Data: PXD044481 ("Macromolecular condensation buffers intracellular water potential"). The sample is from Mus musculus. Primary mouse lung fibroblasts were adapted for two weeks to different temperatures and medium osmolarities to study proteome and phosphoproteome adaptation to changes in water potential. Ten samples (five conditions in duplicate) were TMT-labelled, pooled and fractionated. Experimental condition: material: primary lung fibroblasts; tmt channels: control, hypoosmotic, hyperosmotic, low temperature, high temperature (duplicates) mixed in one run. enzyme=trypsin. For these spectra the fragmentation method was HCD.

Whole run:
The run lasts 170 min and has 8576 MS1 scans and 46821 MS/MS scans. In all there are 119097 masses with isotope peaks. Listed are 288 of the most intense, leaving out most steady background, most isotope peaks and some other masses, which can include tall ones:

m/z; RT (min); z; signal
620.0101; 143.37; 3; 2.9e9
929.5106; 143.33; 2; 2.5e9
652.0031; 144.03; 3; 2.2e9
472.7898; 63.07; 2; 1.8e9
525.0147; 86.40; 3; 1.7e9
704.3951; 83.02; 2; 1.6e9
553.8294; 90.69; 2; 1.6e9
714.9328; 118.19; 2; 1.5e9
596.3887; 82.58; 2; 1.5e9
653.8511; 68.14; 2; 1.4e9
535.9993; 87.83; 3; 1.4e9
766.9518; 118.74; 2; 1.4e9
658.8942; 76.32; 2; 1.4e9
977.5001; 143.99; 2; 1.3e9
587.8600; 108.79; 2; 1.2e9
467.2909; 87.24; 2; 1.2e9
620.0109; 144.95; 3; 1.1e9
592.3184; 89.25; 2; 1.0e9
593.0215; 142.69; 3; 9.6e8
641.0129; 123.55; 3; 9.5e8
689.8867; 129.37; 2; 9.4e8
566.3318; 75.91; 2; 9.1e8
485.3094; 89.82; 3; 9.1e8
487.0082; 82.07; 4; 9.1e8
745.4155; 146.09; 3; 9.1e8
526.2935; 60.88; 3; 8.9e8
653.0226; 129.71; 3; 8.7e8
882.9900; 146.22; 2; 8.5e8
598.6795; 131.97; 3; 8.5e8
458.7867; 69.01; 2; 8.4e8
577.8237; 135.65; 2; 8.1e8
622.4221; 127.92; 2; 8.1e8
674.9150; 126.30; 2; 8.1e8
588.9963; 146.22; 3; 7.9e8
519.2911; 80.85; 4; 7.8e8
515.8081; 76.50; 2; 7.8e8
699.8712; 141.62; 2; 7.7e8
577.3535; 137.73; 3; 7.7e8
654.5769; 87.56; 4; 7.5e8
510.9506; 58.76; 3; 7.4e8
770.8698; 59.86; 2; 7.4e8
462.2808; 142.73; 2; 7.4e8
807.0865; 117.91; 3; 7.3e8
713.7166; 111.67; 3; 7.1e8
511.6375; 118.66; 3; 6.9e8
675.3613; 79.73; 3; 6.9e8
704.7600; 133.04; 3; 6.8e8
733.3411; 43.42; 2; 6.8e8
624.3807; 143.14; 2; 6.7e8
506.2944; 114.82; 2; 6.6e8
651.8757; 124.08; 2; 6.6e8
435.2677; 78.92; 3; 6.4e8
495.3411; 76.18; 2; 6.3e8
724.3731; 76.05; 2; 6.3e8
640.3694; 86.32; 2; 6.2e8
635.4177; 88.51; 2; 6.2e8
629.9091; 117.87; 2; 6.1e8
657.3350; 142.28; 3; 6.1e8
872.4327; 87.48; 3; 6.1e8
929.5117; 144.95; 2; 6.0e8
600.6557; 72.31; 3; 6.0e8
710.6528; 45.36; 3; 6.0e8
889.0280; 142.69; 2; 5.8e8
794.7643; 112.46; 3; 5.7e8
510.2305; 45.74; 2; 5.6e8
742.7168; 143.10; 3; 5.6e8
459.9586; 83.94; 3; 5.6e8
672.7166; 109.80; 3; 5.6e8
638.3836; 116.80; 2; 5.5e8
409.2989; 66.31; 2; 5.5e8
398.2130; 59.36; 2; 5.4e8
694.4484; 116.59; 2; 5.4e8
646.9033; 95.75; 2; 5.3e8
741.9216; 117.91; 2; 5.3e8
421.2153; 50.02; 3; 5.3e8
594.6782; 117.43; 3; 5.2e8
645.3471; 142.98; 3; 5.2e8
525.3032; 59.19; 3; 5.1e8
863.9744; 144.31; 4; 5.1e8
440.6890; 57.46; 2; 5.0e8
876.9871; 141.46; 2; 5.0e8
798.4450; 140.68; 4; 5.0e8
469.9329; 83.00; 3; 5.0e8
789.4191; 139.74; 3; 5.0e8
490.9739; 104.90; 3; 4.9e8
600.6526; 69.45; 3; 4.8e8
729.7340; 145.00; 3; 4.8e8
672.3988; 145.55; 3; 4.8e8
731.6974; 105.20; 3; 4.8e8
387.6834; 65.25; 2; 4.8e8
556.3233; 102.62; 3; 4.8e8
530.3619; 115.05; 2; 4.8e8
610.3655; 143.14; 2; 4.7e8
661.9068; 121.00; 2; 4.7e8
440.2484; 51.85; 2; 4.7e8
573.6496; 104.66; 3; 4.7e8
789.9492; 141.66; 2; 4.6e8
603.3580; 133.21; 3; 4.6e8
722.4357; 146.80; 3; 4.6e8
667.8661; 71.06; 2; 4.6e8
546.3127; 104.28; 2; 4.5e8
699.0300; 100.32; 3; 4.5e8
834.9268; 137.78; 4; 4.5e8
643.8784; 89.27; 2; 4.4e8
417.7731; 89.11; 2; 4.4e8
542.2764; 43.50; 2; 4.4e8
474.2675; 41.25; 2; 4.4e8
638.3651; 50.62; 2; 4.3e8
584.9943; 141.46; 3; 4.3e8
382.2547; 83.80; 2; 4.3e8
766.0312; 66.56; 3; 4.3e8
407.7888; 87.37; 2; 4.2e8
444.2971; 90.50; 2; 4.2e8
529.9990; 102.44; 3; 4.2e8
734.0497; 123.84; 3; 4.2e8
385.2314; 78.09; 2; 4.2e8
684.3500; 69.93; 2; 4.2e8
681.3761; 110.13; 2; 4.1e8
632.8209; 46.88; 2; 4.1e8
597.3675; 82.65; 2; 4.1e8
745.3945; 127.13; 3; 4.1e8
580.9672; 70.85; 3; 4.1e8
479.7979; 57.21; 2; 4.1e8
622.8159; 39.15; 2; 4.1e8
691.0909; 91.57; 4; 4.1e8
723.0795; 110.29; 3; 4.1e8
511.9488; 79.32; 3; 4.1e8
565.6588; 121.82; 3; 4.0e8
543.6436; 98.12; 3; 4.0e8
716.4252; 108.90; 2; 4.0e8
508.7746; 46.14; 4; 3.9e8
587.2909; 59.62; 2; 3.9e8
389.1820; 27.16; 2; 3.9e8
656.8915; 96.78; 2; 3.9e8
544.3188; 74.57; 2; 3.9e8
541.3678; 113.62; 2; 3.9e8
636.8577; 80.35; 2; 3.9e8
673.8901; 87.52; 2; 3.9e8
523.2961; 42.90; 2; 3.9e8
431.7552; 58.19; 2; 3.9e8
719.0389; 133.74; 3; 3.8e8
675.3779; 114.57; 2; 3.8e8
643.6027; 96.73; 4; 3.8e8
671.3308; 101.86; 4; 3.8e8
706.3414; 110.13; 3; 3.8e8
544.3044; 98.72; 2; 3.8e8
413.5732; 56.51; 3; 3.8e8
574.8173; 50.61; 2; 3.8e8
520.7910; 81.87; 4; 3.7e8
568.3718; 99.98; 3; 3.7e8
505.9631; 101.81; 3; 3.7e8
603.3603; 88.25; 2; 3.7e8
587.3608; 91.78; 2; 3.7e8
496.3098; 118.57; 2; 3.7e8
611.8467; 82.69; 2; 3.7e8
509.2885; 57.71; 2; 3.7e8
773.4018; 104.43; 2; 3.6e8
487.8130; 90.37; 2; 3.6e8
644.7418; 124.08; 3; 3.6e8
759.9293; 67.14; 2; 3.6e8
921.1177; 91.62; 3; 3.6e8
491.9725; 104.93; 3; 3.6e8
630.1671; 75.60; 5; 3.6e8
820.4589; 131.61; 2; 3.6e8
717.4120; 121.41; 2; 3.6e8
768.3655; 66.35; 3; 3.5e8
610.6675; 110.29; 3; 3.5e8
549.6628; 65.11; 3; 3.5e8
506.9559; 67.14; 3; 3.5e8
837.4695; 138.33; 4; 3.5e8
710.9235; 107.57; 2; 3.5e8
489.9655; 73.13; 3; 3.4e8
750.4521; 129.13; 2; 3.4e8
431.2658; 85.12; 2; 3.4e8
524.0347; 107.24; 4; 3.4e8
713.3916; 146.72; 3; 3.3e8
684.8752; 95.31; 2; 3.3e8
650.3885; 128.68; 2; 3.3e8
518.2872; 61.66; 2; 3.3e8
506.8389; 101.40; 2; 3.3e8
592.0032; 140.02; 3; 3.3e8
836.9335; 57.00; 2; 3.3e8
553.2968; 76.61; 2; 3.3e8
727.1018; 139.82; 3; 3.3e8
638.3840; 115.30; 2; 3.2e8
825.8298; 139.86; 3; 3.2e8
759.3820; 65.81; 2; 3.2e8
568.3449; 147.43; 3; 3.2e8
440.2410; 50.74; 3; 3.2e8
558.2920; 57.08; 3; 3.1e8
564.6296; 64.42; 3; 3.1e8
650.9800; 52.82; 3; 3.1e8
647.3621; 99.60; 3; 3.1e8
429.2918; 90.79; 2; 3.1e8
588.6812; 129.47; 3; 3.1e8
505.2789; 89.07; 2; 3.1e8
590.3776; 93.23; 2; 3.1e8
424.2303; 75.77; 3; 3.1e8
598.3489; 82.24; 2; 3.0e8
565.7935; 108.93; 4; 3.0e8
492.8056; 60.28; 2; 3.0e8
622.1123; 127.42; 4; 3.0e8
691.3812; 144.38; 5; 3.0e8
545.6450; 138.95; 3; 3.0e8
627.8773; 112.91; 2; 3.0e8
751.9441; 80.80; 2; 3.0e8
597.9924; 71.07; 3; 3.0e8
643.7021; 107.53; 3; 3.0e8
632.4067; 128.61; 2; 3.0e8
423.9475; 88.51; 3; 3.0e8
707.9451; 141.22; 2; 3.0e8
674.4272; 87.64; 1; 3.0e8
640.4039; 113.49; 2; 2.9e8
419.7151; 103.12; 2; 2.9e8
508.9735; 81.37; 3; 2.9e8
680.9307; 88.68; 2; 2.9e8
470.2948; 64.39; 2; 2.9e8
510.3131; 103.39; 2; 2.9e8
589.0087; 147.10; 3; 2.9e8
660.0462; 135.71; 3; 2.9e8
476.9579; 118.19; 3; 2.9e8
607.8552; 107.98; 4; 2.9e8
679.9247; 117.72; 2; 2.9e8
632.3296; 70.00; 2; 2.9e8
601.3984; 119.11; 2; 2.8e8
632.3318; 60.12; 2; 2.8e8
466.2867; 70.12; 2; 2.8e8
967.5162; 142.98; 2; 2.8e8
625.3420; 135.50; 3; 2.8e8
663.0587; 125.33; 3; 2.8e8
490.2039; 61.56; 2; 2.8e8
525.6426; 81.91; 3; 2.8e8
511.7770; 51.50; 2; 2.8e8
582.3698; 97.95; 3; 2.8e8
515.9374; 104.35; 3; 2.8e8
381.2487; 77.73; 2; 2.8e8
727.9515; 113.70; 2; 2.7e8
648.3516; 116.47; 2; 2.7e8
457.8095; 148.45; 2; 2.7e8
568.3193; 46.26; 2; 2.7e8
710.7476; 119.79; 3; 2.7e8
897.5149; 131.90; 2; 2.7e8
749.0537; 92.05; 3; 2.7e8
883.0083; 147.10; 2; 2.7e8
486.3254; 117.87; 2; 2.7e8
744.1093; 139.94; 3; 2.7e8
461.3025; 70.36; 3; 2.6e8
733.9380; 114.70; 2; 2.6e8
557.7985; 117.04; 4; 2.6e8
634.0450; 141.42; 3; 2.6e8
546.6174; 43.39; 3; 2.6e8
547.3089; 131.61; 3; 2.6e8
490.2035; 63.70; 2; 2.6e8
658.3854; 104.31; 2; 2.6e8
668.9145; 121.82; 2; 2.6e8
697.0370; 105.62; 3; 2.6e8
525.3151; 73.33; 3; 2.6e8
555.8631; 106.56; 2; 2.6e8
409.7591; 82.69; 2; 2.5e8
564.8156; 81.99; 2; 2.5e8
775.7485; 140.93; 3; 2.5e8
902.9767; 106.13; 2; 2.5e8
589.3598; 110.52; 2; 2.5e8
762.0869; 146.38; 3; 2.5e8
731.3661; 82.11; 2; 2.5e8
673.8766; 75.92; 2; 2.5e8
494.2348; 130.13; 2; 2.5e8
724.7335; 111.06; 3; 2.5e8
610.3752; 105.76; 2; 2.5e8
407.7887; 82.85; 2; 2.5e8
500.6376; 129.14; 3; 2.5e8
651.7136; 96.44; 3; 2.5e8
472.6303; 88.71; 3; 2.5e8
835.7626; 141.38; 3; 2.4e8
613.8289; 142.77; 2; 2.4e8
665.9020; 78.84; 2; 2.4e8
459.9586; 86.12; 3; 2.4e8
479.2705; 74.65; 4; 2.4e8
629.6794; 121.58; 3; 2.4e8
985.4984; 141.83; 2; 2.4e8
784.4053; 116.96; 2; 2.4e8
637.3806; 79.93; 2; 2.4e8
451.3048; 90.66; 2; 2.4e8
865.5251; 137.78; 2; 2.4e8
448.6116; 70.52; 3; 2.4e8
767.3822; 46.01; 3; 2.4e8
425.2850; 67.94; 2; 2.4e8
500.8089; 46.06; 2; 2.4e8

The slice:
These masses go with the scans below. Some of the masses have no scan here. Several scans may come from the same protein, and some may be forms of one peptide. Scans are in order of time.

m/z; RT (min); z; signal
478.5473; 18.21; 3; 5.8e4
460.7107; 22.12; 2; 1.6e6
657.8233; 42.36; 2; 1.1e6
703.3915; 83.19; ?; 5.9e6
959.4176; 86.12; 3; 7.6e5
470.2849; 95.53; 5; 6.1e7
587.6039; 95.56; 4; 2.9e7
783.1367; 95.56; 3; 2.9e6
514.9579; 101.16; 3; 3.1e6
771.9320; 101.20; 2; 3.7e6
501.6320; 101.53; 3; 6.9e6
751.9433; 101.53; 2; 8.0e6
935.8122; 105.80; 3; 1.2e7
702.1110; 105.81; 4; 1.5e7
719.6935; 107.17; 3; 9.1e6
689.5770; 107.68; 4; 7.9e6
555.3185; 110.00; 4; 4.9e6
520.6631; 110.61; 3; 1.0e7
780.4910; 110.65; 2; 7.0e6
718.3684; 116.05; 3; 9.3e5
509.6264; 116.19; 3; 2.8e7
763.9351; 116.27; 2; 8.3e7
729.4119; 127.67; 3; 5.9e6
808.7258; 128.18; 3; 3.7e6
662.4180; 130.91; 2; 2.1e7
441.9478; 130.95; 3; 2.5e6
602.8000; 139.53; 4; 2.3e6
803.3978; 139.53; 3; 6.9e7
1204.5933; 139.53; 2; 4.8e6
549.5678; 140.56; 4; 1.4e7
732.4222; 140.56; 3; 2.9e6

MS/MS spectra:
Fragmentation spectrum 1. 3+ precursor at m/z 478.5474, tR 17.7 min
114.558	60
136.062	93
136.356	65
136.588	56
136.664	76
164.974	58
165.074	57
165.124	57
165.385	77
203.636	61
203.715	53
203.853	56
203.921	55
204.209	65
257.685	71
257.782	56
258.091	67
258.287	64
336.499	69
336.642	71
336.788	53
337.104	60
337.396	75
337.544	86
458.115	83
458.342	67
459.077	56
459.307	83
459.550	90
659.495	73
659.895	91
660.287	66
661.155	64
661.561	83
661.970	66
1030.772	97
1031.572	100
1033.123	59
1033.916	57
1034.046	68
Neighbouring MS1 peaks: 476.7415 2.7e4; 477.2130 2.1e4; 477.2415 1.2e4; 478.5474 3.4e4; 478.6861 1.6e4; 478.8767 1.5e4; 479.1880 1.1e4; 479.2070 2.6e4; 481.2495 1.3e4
Identified fragments: -
Plausible peptides:
  [+229.1629]-VM[+15.9949]IADC[+57.0215]GEYM 0.55
  something else 0.45

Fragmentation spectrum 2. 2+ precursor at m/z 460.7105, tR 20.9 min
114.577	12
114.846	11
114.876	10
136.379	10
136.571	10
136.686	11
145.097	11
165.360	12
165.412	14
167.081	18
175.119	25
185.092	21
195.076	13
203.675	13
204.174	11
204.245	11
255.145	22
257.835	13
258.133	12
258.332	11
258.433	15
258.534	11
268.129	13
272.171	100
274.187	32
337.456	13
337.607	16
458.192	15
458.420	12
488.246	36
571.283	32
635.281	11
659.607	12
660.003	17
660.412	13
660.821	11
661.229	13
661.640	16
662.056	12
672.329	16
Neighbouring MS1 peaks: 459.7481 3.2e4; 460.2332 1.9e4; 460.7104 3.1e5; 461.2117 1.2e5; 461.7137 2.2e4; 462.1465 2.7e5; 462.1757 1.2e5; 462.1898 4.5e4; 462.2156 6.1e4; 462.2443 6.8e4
Identified fragments:
175.119  y1 +R
272.171  y2 +P
488.246  y4 +SE
635.281  y5 +M[+15.9949]
185.092  b2 +[+42.0106]-AA
255.145  y2-17
571.283  y5-64
672.329  y6-64
167.081  b2-18
268.129  b3-18
Plausible peptides:
  [+42.0106]-AATM[+15.9949]SEPR 0.99

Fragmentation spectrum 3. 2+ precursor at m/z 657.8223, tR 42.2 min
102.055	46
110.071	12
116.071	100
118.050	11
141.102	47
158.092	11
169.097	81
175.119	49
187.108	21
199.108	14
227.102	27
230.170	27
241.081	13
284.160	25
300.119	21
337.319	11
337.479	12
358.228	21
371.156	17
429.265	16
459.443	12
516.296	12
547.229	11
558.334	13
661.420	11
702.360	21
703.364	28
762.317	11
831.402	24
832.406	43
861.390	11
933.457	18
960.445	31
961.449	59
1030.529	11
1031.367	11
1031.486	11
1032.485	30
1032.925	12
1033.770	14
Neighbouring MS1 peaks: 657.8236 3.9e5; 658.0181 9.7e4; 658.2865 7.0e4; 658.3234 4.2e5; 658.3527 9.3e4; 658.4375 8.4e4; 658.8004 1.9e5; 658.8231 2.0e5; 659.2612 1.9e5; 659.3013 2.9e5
Identified fragments:
116.071  y1 +P
187.108  y2 +A
284.160  y3 +P
358.228  b1 +[+229.1629]-Q
429.265  b2 +A
516.296  b3 +S
702.360  b5 +GE
831.402  b6 +E
960.445  b7 +E
1031.486  b8 +A
169.097  y2-18
102.055  imm. E
230.170  tag ion
Plausible peptides:
  [+229.1629]-QASGEEEAPAP 0.99

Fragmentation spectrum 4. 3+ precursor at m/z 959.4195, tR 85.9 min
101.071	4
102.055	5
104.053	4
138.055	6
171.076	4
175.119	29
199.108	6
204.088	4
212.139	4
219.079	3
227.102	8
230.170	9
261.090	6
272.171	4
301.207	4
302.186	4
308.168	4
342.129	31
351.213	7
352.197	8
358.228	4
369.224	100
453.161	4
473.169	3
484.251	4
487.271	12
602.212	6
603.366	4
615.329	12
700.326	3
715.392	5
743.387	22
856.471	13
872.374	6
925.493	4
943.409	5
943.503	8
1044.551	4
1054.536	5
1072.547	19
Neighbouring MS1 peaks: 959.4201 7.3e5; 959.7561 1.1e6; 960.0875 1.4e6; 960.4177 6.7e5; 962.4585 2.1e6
Identified fragments:
175.119  y1 +R
272.171  y2 +P
369.224  y3 +P
484.251  y4 +D
700.326  y6 +TD
872.374  y8 +GD
943.409  y9 +A
301.207  b1 +[+229.1629]-A
358.228  b2 +G
487.271  b3 +E
615.329  b4 +Q
743.387  b5 +Q
856.471  b6 +L
943.503  b7 +S
1072.547  b8 +E
351.213  y3-18
352.197  y3-17
925.493  b7-18
1054.536  b8-18
715.392  a5
1044.551  a8
199.108  EP-28 internal
227.102  EP internal
261.090  ME internal
342.129  PED internal
473.169  PEDM internal
602.212  PEDME internal
101.071  imm. Q
102.055  imm. E
104.053  imm. M
230.170  tag ion
Plausible peptides:
  [+229.1629]-AGEQQLSEPEDMEMEAGDTDDPPR 0.99

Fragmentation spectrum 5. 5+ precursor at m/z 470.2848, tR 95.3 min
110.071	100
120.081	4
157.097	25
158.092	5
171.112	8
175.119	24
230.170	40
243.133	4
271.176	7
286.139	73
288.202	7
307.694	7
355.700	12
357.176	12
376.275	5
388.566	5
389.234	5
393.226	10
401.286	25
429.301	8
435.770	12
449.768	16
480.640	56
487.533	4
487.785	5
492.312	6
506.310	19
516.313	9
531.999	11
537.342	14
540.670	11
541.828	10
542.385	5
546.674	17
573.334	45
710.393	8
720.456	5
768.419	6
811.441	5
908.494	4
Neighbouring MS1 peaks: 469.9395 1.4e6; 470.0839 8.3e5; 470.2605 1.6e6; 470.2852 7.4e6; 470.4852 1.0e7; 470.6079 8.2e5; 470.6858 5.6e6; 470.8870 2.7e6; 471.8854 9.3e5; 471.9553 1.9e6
Identified fragments:
175.119  y1 +R
288.202  y2 +I
401.286  y3 +I
516.313  y4 +D
573.334  y5 +G
710.393  y6 +H
355.700  y6^2+
811.441  y7 +T
908.494  y8 +P
307.694  b3^2+ +[+229.1629]-LRD
393.226  b5^2+ +NG
449.768  b6^2+ +L
506.310  b7^2+ +L
541.828  b8^2+ +A
720.456  b9^2+ +K[+229.1629]
480.640  b9^3+
546.674  b11^3+ +PT
158.092  y1-17
271.176  y2-17
768.419  b5-17
171.112  GL internal
286.139  GDI internal
429.301  AK[+229.1629] internal
542.385  LAK[+229.1629] internal
110.071  imm. H
230.170  tag ion
Plausible peptides:
  [+229.1629]-LRDNGLLAK[+229.1629]PTHGDIIR 0.99

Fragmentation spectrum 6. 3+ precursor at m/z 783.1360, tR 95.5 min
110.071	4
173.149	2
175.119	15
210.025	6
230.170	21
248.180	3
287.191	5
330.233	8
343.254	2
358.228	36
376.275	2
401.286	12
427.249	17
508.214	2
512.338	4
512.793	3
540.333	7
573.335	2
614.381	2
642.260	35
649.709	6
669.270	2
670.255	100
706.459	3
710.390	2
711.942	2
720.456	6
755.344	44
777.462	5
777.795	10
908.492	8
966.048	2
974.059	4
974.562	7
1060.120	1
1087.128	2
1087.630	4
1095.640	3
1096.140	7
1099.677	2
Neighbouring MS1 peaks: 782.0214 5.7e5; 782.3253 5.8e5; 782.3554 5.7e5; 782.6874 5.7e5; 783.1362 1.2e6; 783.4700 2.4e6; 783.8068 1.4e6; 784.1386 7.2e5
The same neutral mass as scan 5, in a different charge state and at about the same time. Shared peaks include that scan's b9^2+, y1, y3, y5, y6 and y8.
Identified fragments:
175.119  y1 +R
401.286  y3 +II
573.335  y5 +GD
710.390  y6 +H
908.492  y8 +PT
343.254  b1 +[+229.1629]-L
614.381  b3 +RD
720.456  b9^2+
974.059  b14^2+
711.942  b9-17^2+
777.462  parent-17^3+
110.071  imm. H
230.170  tag ion
777.795  parent-17^3+ M+1
974.562  b14^2+ M+1
Plausible peptides:
  [+229.1629]-LRDNGLLAK[+229.1629]PTHGDIIR 0.90

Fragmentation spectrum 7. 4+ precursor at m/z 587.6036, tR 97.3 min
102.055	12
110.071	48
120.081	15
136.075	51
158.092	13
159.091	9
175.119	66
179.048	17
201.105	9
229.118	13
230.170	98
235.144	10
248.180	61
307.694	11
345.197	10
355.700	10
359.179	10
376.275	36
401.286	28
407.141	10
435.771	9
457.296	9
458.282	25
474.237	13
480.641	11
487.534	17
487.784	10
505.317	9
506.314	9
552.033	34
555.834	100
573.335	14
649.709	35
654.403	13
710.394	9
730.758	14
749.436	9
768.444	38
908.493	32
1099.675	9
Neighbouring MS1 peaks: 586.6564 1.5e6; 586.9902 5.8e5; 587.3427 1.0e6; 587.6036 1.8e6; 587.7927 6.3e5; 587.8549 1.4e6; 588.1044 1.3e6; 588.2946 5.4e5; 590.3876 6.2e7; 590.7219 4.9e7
The same neutral mass as scan 6, in a different charge state, but 2 min later. Shared peaks include scan 6's y1, y3, y5, y6 and y8.
Identified fragments:
175.119  y1 +R
401.286  y3 +II
573.335  y5 +GD
710.394  y6 +H
355.700  y6^2+
908.493  y8 +PT
307.694  b3^2+ +[+229.1629]-LRD
506.314  b7^2+
480.641  b9^3+ +AK[+229.1629]
649.709  b14^3+
158.092  y1-17
110.071  imm. H
230.170  tag ion
Plausible peptides:
  [+229.1629]-LRDNGLLAK[+229.1629]PTHGDIIR 0.90

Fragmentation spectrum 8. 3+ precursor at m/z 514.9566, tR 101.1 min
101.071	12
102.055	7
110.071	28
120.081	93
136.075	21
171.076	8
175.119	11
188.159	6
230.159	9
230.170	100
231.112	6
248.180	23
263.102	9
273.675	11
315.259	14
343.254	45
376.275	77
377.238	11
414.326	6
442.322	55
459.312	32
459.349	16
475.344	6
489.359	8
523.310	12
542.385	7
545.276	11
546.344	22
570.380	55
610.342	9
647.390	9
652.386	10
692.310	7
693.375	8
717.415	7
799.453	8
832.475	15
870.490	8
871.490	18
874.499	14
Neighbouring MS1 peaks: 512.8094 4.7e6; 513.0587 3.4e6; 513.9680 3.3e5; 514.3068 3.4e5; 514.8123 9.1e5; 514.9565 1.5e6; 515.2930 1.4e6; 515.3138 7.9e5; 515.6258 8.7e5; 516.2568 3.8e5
Identified fragments:
376.275  y1 +K[+229.1629]
523.310  y2 +M[+15.9949]
610.342  y3 +S
343.254  b1 +[+229.1629]-L
442.322  b2 +V
570.380  b3 +Q
832.475  b5 +FD
459.312  y2-64
546.344  y3-64
647.390  y4-64
693.375  y4-18
315.259  a1
414.326  a2
542.385  a3
263.102  FD internal
101.071  imm. Q
120.081  imm. F
230.170  tag ion
Plausible peptides:
  [+229.1629]-LVQFDTSM[+15.9949]K[+229.1629] 0.99

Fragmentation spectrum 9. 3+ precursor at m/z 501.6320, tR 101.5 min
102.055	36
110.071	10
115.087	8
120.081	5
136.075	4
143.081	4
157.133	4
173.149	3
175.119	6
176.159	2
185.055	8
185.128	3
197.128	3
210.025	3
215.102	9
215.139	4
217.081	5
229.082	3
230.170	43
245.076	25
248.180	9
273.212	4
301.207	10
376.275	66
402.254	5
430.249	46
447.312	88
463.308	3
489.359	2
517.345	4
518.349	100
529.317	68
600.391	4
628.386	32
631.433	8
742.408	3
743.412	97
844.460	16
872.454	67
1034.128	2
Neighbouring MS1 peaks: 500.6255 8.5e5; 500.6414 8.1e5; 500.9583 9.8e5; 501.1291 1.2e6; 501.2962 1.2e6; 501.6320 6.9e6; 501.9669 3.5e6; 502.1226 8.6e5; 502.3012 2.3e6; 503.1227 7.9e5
Identified fragments:
376.275  y1 +K[+229.1629]
447.312  y2 +A
518.349  y3 +A
631.433  y4 +I
301.207  b1 +[+229.1629]-A
430.249  b2 +E
529.317  b3 +V
628.386  b4 +V
743.412  b5 +D
872.454  b6 +E
273.212  a1
402.254  a2
600.391  a4
844.460  a6
115.087  AA-28 internal
143.081  AA internal
157.133  IA-28 internal
185.128  IA internal
215.102  VD internal
217.081  DE-28 internal
245.076  DE internal
102.055  imm. E
230.170  tag ion
Plausible peptides:
  [+229.1629]-AEVVDEIAAK[+229.1629] 0.99

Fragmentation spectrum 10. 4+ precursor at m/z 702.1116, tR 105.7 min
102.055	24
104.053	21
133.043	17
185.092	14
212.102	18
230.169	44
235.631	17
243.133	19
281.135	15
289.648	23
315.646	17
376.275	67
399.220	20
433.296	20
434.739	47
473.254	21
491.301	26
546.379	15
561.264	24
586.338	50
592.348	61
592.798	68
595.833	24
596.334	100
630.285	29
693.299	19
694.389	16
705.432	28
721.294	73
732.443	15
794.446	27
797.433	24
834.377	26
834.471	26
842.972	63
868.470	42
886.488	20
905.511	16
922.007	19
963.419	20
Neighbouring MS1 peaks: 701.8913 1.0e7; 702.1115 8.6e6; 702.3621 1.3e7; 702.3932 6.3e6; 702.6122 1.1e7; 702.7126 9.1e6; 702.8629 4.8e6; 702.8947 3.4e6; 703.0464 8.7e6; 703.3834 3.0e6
Identified fragments:
376.275  y1 +K[+229.1629]
732.443  y4 +ENL
694.389  y9^2+
794.446  y11^2+ +SL
842.972  y12^2+ +P
886.488  y13^2+ +S
922.007  y14^2+ +A
561.264  b3 +[+229.1629]-NC[+57.0215]G
721.294  b4 +C[+57.0215]
834.377  b5 +L
963.419  b6 +E
693.299  a4
102.055  imm. E
133.043  imm. C(cam)
230.169  tag ion
Plausible peptides:
  [+229.1629]-NC[+57.0215]GC[+57.0215]LEASPSLEQLREENLK[+229.1629] 0.99

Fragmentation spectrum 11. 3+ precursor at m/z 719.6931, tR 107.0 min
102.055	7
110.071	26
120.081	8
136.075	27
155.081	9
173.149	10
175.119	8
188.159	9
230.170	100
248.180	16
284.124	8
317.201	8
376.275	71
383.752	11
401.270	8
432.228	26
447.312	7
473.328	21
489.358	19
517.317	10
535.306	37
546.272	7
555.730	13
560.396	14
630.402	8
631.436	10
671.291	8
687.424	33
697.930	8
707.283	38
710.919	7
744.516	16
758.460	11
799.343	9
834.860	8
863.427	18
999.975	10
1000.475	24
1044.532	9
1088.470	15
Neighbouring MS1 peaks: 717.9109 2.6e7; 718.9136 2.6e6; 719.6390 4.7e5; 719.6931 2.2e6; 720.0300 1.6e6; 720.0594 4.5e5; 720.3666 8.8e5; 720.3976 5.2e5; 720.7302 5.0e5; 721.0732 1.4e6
Identified fragments:
376.275  y1 +K[+229.1629]
489.358  y2 +I
560.396  y3 +A
631.436  y4 +A
744.516  y5 +L
535.306  y8^2+ +TSD[+21.9819]
863.427  y14^2+
317.201  b1 +[+229.1629]-S
432.228  b2 +D
546.272  b4 +GG
1088.470  b8
136.075  imm. Y
230.170  tag ion
Plausible peptides:
  [+229.1629]-SDGGYTYDTSDLAAIK[+229.1629], carrying a sodium ion in place of a proton (+21.982 Da) at an undetermined site 0.90

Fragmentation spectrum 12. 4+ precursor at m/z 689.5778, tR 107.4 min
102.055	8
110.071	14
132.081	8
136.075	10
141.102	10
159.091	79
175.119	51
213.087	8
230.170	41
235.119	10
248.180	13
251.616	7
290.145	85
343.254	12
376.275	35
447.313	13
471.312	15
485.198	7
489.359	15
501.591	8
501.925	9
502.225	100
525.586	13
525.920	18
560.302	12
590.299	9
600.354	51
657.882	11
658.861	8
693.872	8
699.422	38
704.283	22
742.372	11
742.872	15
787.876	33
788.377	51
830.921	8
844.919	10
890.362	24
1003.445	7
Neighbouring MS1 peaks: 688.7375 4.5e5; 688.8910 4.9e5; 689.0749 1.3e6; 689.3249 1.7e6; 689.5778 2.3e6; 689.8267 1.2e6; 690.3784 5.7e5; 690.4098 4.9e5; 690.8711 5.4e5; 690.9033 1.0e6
Identified fragments:
175.119  y1 +R
290.145  y2 +D
502.225  y4 +PD
251.616  y4^2+
704.283  y6 +SD
890.362  y7 +W
1003.445  y8 +L
343.254  b1 +[+229.1629]-L
471.312  b2 +Q
600.354  b3 +E
699.422  b4 +V
560.302  b8^2+
485.198  y4-17
213.087  DP internal
235.119  PH internal
102.055  imm. E
110.071  imm. H
159.091  imm. W
230.170  tag ion
Plausible peptides:
  [+229.1629]-LQEVPHEGPM[+15.9949]C[+57.0215]DLLWSDPDDR isolated at M+1 0.65
  [+229.1629]-LQEVPHEGP[+15.9949]MC[+57.0215]DLLWSDPDDR isolated at M+1 0.20
  something else 0.15
Localization is not certain.

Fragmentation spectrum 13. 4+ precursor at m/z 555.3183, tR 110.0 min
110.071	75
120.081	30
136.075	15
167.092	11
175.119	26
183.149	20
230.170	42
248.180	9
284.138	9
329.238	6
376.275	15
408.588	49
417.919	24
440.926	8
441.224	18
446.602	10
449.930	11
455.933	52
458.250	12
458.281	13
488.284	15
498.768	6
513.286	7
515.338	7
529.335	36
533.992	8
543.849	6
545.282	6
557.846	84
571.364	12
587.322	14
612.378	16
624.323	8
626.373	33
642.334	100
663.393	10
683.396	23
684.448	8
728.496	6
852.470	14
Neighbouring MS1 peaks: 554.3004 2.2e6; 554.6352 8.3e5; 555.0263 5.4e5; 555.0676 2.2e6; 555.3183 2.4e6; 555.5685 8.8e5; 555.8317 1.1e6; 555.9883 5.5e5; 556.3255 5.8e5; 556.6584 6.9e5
Identified fragments:
175.119  y1 +R
458.250  y3 +PW
545.282  y4 +S
642.334  y5 +P
852.470  y7 +PL
329.238  b1 +[+229.1629]-V
458.281  b2 +E
587.322  b3 +E
529.335  b5^2+ +LK[+229.1629]
557.846  b6^2+ +G
626.373  b7^2+ +H
417.919  b7^3+
683.396  b8^2+ +N
455.933  b8^3+
488.284  b9^3+ +P
441.224  y3-17
624.323  y5-18
284.138  PW internal
110.071  imm. H
230.170  tag ion
Plausible peptides:
  [+229.1629]-VEELK[+229.1629]GHNPLPSPWR isolated at M+1 0.99

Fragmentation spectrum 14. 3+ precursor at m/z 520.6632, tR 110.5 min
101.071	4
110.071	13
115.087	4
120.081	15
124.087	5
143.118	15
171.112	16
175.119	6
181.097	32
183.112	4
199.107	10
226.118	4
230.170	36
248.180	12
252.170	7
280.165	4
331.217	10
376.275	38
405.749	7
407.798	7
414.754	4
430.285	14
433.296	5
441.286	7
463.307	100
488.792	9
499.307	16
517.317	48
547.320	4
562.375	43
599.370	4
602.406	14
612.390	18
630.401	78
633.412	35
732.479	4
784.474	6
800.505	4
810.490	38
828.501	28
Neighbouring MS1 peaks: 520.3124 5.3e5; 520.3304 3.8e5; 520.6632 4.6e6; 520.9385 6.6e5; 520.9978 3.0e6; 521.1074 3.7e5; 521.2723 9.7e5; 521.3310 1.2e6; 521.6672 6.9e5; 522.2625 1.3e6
Identified fragments:
376.275  y1 +K[+229.1629]
463.307  y2 +S
562.375  y3 +V
633.412  y4 +A
732.479  y5 +V
331.217  b1 +[+229.1629]-T
430.285  b2 +V
517.317  b3 +S
630.401  b4 +L
828.501  b6 +PT
499.307  b3-18
612.390  b4-18
810.490  b6-18
602.406  a4
800.505  a6
143.118  VA-28 internal
171.112  VA internal
181.097  PT-18 internal
199.107  PT internal
230.170  tag ion
Plausible peptides:
  [+229.1629]-TVSLPTVAVSK[+229.1629] 0.99

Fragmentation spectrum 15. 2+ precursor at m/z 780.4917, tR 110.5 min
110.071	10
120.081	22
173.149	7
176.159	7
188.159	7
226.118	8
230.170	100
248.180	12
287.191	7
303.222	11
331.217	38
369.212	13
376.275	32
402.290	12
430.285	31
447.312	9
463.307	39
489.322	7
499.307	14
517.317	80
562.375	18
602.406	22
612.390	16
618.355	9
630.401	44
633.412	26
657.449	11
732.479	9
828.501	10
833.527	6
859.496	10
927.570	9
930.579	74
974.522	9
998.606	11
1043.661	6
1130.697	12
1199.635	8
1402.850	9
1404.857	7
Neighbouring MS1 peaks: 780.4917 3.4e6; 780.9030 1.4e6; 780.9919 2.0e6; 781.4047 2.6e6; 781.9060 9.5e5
The same neutral mass as scan 14, at another charge and at about the same time. The peaks in common include scan 14's b3, b4, b6, y1, y2, y3, y4 and y5.
Identified fragments:
376.275  y1 +K[+229.1629]
463.307  y2 +S
562.375  y3 +V
633.412  y4 +A
732.479  y5 +V
833.527  y6 +T
930.579  y7 +P
1043.661  y8 +L
1130.697  y9 +S
331.217  b1 +[+229.1629]-T
430.285  b2 +V
517.317  b3 +S
630.401  b4 +L
828.501  b6 +PT
927.570  b7 +V
998.606  b8 +A
499.307  b3-18
612.390  b4-18
303.222  a1
402.290  a2
489.322  a3
602.406  a4
369.212  PTVA internal
230.170  tag ion
Plausible peptides:
  [+229.1629]-TVSLPTVAVSK[+229.1629] 0.99

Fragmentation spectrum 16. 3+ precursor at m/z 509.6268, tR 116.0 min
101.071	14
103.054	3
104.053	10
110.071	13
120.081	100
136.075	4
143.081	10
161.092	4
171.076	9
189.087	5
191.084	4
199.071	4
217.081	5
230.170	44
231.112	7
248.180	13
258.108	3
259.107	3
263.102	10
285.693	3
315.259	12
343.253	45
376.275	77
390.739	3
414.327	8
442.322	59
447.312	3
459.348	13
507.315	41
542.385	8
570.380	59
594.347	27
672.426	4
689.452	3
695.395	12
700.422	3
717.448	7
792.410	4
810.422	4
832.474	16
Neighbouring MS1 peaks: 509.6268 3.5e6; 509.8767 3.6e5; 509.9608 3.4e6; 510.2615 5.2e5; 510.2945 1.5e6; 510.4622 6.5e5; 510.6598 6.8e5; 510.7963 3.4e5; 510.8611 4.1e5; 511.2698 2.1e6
Against scan 8, this peptide measures about 15.99 Da lighter. Shared peaks include that scan's b1, b2, b3, b5 and y1. Moved by the same mass: that scan's y2 to 507.315, y3 to 594.347.
Identified fragments:
376.275  y1 +K[+229.1629]
507.315  y2 +M
594.347  y3 +S
695.395  y4 +T
810.422  y5 +D
343.253  b1 +[+229.1629]-L
442.322  b2 +V
570.380  b3 +Q
717.448  b4 +F
832.474  b5 +D
792.410  y5-18
700.422  b4-17
315.259  a1
414.327  a2
542.385  a3
689.452  a4
161.092  TS-28 internal
171.076  TS-18 internal
189.087  TS internal
199.071  DT-18 internal
217.081  DT internal
263.102  FD internal
101.071  imm. Q
104.053  imm. M
120.081  imm. F
230.170  tag ion
Plausible peptides:
  [+229.1629]-LVQFDTSMK[+229.1629] 0.99

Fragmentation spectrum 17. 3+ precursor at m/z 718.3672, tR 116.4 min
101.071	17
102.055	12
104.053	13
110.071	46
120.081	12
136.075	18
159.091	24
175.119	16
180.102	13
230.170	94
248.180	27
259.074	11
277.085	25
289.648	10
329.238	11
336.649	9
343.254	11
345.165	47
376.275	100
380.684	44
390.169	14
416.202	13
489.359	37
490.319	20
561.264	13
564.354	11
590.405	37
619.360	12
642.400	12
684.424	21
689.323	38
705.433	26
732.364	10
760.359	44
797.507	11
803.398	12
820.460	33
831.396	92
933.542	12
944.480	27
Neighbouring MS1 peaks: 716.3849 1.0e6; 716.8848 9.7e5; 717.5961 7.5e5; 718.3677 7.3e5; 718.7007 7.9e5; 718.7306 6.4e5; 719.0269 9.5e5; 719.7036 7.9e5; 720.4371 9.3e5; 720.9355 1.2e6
Identified fragments:
376.275  y1 +K[+229.1629]
489.359  y2 +L
590.405  y3 +T
705.433  y4 +D
820.460  y5 +D
933.542  y6 +L
561.264  b3 +[+229.1629]-C[+57.0215]GN
689.323  b4 +Q
760.359  b5 +A
831.396  b6 +A
944.480  b7 +I
732.364  a5
803.398  a6
259.074  M[+15.9949]E-18 internal
277.085  M[+15.9949]E internal
390.169  IM[+15.9949]E internal
101.071  imm. Q
102.055  imm. E
104.053  imm. M
230.170  tag ion
Plausible peptides:
  [+229.1629]-C[+57.0215]GNQAAIM[+15.9949]ELDDTLK[+229.1629] 0.99

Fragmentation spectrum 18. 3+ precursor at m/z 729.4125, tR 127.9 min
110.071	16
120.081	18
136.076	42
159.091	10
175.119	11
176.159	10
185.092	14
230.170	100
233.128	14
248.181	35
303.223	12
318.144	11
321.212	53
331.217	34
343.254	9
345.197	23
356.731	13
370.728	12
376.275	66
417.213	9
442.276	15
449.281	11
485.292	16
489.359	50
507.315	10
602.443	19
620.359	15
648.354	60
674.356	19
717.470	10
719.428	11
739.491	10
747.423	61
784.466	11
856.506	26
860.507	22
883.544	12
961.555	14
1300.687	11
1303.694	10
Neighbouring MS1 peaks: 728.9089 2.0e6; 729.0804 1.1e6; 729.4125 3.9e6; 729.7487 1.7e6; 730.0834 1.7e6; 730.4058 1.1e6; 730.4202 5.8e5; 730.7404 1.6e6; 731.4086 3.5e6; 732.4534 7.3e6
Identified fragments:
376.275  y1 +K[+229.1629]
489.359  y2 +L
602.443  y3 +L
717.470  y4 +D
331.217  b1 +[+229.1629]-T
485.292  b3 +PG
648.354  b4 +Y
747.423  b5 +V
860.507  b6 +I
961.555  b7 +T
303.223  a1
620.359  a4
719.428  a5
318.144  PGY internal
417.213  PGYV internal
136.076  imm. Y
230.170  tag ion
Plausible peptides:
  [+229.1629]-TPGYVITPYTM[+15.9949]DLLK[+229.1629] 0.99

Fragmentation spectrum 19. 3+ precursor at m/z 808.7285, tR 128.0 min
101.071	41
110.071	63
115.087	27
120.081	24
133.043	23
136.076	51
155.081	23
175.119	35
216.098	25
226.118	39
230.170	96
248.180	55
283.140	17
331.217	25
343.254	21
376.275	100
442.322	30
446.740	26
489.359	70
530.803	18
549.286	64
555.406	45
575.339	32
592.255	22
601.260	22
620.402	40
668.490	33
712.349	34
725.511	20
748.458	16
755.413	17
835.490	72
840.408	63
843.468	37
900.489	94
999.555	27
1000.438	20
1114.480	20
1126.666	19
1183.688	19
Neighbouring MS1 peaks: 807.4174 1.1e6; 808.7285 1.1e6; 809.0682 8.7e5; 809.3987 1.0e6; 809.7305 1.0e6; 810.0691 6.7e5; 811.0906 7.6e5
Identified fragments:
376.275  y1 +K[+229.1629]
489.359  y2 +L
620.402  y3 +M
748.458  y4 +Q
835.490  y5 +S
549.286  b3 +[+229.1629]-FGD
712.349  b4 +Y
840.408  b5 +Q
1000.438  b6 +C[+57.0215]
1114.480  b7 +N
101.071  imm. Q
120.081  imm. F
133.043  imm. C(cam)
136.076  imm. Y
230.170  tag ion
Plausible peptides:
  [+229.1629]-FGDYQC[+57.0215]NSAM[+15.9949]GISQMLK[+229.1629] 0.99

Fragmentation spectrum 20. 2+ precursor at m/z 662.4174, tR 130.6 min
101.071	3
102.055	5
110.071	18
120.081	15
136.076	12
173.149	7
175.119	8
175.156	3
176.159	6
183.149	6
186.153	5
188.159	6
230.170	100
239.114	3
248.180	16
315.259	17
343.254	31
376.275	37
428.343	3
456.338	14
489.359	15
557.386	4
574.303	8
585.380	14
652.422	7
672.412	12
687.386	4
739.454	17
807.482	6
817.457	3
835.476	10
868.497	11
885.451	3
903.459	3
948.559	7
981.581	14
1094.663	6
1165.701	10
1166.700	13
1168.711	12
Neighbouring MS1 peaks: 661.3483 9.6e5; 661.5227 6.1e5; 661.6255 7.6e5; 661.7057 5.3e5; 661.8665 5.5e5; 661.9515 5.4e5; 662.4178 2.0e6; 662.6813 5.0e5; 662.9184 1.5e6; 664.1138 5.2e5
Identified fragments:
376.275  y1 +K[+229.1629]
489.359  y2 +L
652.422  y3 +Y
739.454  y4 +S
868.497  y5 +E
981.581  y6 +L
343.254  b1 +[+229.1629]-L
456.338  b2 +L
585.380  b3 +E
672.412  b4 +S
835.476  b5 +Y
948.559  b6 +L
817.457  b5-18
315.259  a1
428.343  a2
557.386  a3
807.482  a5
102.055  imm. E
136.076  imm. Y
230.170  tag ion
Plausible peptides:
  [+229.1629]-LLESYLK[+229.1629] 0.99

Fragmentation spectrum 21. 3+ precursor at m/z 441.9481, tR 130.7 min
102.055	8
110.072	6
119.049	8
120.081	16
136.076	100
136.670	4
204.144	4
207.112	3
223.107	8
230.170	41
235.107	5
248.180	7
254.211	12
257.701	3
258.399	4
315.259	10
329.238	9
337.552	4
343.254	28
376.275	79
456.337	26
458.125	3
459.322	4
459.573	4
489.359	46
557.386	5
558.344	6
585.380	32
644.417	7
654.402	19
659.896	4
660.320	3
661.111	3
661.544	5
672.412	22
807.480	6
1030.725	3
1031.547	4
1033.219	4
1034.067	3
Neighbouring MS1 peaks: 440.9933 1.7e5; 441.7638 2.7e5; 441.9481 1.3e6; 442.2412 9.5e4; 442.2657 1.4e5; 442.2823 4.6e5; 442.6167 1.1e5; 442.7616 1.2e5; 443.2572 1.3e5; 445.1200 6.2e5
Same neutral mass as scan 20, in a different charge state and at about the same time. Shared peaks include scan 20's b1, b2, b3, b4, y1 and y2.
Identified fragments:
376.275  y1 +K[+229.1629]
489.359  y2 +L
343.254  b1 +[+229.1629]-L
456.337  b2 +L
585.380  b3 +E
672.412  b4 +S
654.402  b4-18
315.259  a1
557.386  a3
644.417  a4
102.055  imm. E
136.076  imm. Y
230.170  tag ion
Plausible peptides:
  [+229.1629]-LLESYLK[+229.1629] 0.99

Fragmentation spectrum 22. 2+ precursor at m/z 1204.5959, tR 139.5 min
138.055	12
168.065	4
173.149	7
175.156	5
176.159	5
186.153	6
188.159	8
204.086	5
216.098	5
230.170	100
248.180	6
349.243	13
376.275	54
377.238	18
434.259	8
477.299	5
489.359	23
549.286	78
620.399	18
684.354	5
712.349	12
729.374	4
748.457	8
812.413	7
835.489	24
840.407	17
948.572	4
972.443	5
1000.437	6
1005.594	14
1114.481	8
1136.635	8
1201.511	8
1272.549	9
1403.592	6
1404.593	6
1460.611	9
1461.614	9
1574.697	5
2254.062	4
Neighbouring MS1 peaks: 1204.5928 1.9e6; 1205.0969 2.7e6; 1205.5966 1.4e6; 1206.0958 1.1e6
Compared with scan 19, the neutral mass is about 15.99 Da lighter. The peaks in common include scan 19's b5, b6, b7, y1, y2, y3, y4 and y5.
Identified fragments:
376.275  y1 +K[+229.1629]
489.359  y2 +L
620.399  y3 +M
748.457  y4 +Q
835.489  y5 +S
948.572  y6 +I
1005.594  y7 +G
1136.635  y8 +M
377.238  b1 +[+229.1629]-F
434.259  b2 +G
549.286  b3 +D
712.349  b4 +Y
840.407  b5 +Q
1000.437  b6 +C[+57.0215]
1114.481  b7 +N
1201.511  b8 +S
1272.549  b9 +A
1403.592  b10 +M
1460.611  b11 +G
349.243  a1
684.354  a4
812.413  a5
972.443  a6
216.098  SQ internal
230.170  tag ion
1404.593  b10 M+1
1461.614  b11 M+1
Plausible peptides:
  [+229.1629]-FGDYQC[+57.0215]NSAMGISQMLK[+229.1629] 0.99

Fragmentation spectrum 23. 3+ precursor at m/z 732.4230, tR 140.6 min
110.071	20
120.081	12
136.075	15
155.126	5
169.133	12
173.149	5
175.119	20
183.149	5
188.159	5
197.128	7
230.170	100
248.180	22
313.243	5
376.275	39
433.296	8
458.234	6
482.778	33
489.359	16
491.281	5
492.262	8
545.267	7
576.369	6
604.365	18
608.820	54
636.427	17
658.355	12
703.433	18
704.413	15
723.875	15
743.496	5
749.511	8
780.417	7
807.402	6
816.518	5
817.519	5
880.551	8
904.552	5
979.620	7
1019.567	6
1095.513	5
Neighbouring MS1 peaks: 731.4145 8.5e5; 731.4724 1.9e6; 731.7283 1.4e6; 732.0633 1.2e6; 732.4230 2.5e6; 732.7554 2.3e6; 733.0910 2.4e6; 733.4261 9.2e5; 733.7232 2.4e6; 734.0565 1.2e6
Identified fragments:
376.275  y1 +K[+229.1629]
489.359  y2 +L
636.427  y3 +F
749.511  y4 +L
880.551  y5 +M
979.620  y6 +V
492.262  b2 +[+229.1629]-FD
482.778  b4^2+ +K[+229.1629]D
608.820  b6^2+ +HD
658.355  b7^2+ +V
723.875  b8^2+ +M
780.417  b9^2+ +L
110.071  imm. H
120.081  imm. F
230.170  tag ion
Plausible peptides:
  [+229.1629]-FDK[+229.1629]DHDVMLFLK[+229.1629] 0.99

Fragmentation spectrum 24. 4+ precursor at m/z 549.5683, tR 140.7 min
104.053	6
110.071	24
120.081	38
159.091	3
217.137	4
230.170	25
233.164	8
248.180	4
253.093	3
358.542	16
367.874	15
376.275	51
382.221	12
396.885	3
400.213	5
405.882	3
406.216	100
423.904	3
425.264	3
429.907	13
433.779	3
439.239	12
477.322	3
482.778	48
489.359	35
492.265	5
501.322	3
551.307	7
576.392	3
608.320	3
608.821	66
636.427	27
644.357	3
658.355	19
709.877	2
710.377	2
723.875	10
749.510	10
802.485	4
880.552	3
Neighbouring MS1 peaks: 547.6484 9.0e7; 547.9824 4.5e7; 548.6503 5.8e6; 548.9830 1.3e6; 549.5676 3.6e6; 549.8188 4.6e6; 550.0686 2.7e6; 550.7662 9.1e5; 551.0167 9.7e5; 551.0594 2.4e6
Same neutral mass as scan 23, in a different charge state and at about the same time. The peaks in common include that scan's b6^2+, b7^2+, b8^2+, y1, y2, y3, y4 and y5.
Identified fragments:
376.275  y1 +K[+229.1629]
489.359  y2 +L
636.427  y3 +F
749.510  y4 +L
880.552  y5 +M
492.265  b2 +[+229.1629]-FD
425.264  b3^2+ +K[+229.1629]
482.778  b4^2+ +D
551.307  b5^2+ +H
367.874  b5^3+
608.821  b6^2+ +D
406.216  b6^3+
658.355  b7^2+ +V
439.239  b7^3+
723.875  b8^2+ +M
253.093  DH internal
104.053  imm. M
110.071  imm. H
120.081  imm. F
230.170  tag ion
Plausible peptides:
  [+229.1629]-FDK[+229.1629]DHDVMLFLK[+229.1629] 0.99

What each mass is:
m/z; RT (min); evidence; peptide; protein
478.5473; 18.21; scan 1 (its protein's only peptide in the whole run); [+229.1629]-VM[+15.9949]IADC[+57.0215]GEYM (uncertain); Ppie, if the peptide is right (rests on one peptide)
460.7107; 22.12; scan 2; [+42.0106]-AATM[+15.9949]SEPR; Pycr3
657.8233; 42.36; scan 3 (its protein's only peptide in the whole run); [+229.1629]-QASGEEEAPAP; Spg7 (rests on one peptide)
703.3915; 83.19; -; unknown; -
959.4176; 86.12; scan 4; [+229.1629]-AGEQQLSEPEDMEMEAGDTDDPPR; Usp7
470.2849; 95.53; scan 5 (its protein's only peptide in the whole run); [+229.1629]-LRDNGLLAK[+229.1629]PTHGDIIR; Oat (rests on one peptide)
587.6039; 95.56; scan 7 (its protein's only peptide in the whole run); [+229.1629]-LRDNGLLAK[+229.1629]PTHGDIIR; Oat (rests on one peptide)
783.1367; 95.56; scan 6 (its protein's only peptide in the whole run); [+229.1629]-LRDNGLLAK[+229.1629]PTHGDIIR; Oat (rests on one peptide)
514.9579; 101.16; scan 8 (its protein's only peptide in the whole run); [+229.1629]-LVQFDTSM[+15.9949]K[+229.1629]; Mtarc2 (rests on one peptide)
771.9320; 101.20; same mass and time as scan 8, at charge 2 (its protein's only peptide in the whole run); [+229.1629]-LVQFDTSM[+15.9949]K[+229.1629]; Mtarc2 (rests on one peptide)
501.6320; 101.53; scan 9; [+229.1629]-AEVVDEIAAK[+229.1629]; Nploc4
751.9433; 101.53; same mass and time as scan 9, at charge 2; [+229.1629]-AEVVDEIAAK[+229.1629]; Nploc4
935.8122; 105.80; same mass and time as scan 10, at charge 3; [+229.1629]-NC[+57.0215]GC[+57.0215]LEASPSLEQLREENLK[+229.1629]; Rars1
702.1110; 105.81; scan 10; [+229.1629]-NC[+57.0215]GC[+57.0215]LEASPSLEQLREENLK[+229.1629]; Rars1
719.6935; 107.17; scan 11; [+229.1629]-SDGGYTYDTSDLAAIK[+229.1629] + a sodium ion in place of a proton (+21.982 Da) (site open); Rars1
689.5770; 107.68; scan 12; [+229.1629]-LQEVPHEGPM[+15.9949]C[+57.0215]DLLWSDPDDR isolated at M+1 (site uncertain); Ppp2ca (or a close relative)
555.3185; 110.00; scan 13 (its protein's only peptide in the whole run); [+229.1629]-VEELK[+229.1629]GHNPLPSPWR isolated at M+1; Qars1 (rests on one peptide)
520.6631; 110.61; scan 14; [+229.1629]-TVSLPTVAVSK[+229.1629]; Zc3h11a
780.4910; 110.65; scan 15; [+229.1629]-TVSLPTVAVSK[+229.1629]; Zc3h11a
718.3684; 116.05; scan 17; [+229.1629]-C[+57.0215]GNQAAIM[+15.9949]ELDDTLK[+229.1629]; Ppp2ca (or a close relative)
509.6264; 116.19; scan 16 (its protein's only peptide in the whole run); [+229.1629]-LVQFDTSMK[+229.1629]; Mtarc2 (rests on one peptide)
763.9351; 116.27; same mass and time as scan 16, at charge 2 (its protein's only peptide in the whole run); [+229.1629]-LVQFDTSMK[+229.1629]; Mtarc2 (rests on one peptide)
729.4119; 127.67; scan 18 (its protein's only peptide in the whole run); [+229.1629]-TPGYVITPYTM[+15.9949]DLLK[+229.1629]; Qars1 (rests on one peptide)
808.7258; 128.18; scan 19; [+229.1629]-FGDYQC[+57.0215]NSAM[+15.9949]GISQMLK[+229.1629]; Rars1
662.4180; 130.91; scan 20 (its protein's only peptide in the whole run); [+229.1629]-LLESYLK[+229.1629]; Cfap36 (rests on one peptide)
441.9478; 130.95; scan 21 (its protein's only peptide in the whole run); [+229.1629]-LLESYLK[+229.1629]; Cfap36 (rests on one peptide)
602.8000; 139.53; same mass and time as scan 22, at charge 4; [+229.1629]-FGDYQC[+57.0215]NSAMGISQMLK[+229.1629]; Rars1
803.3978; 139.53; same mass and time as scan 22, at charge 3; [+229.1629]-FGDYQC[+57.0215]NSAMGISQMLK[+229.1629]; Rars1
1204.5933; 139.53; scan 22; [+229.1629]-FGDYQC[+57.0215]NSAMGISQMLK[+229.1629]; Rars1
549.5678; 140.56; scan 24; [+229.1629]-FDK[+229.1629]DHDVMLFLK[+229.1629]; Usp7
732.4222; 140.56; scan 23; [+229.1629]-FDK[+229.1629]DHDVMLFLK[+229.1629]; Usp7

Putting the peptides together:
- Scans 4, 23 and 24: 2 peptides of Ubiquitin carboxyl-terminal hydrolase 7 (Usp7, Q6A4J8). These scans cover residues 13-36 and 680-691 of its 1103 residues.
- Scans 10, 11, 19 and 22: 3 peptides of Arginine--tRNA ligase, cytoplasmic (Rars1, Q9D0I9). These scans cover residues 31-50, 110-126 and 378-393 of its 660 residues.
- Scans 12 and 17: 2 peptides of Serine/threonine-protein phosphatase 2A catalytic subunit alpha isoform (Ppp2ca, P63330). These scans cover residues 186-206 and 269-283 of its 309 residues. Each could also come from a close relative.
- Scans 13 and 18: 2 peptides of Glutamine--tRNA ligase (Qars1, Q8BML9). These scans cover residues 240-254 and 362-376 of its 775 residues.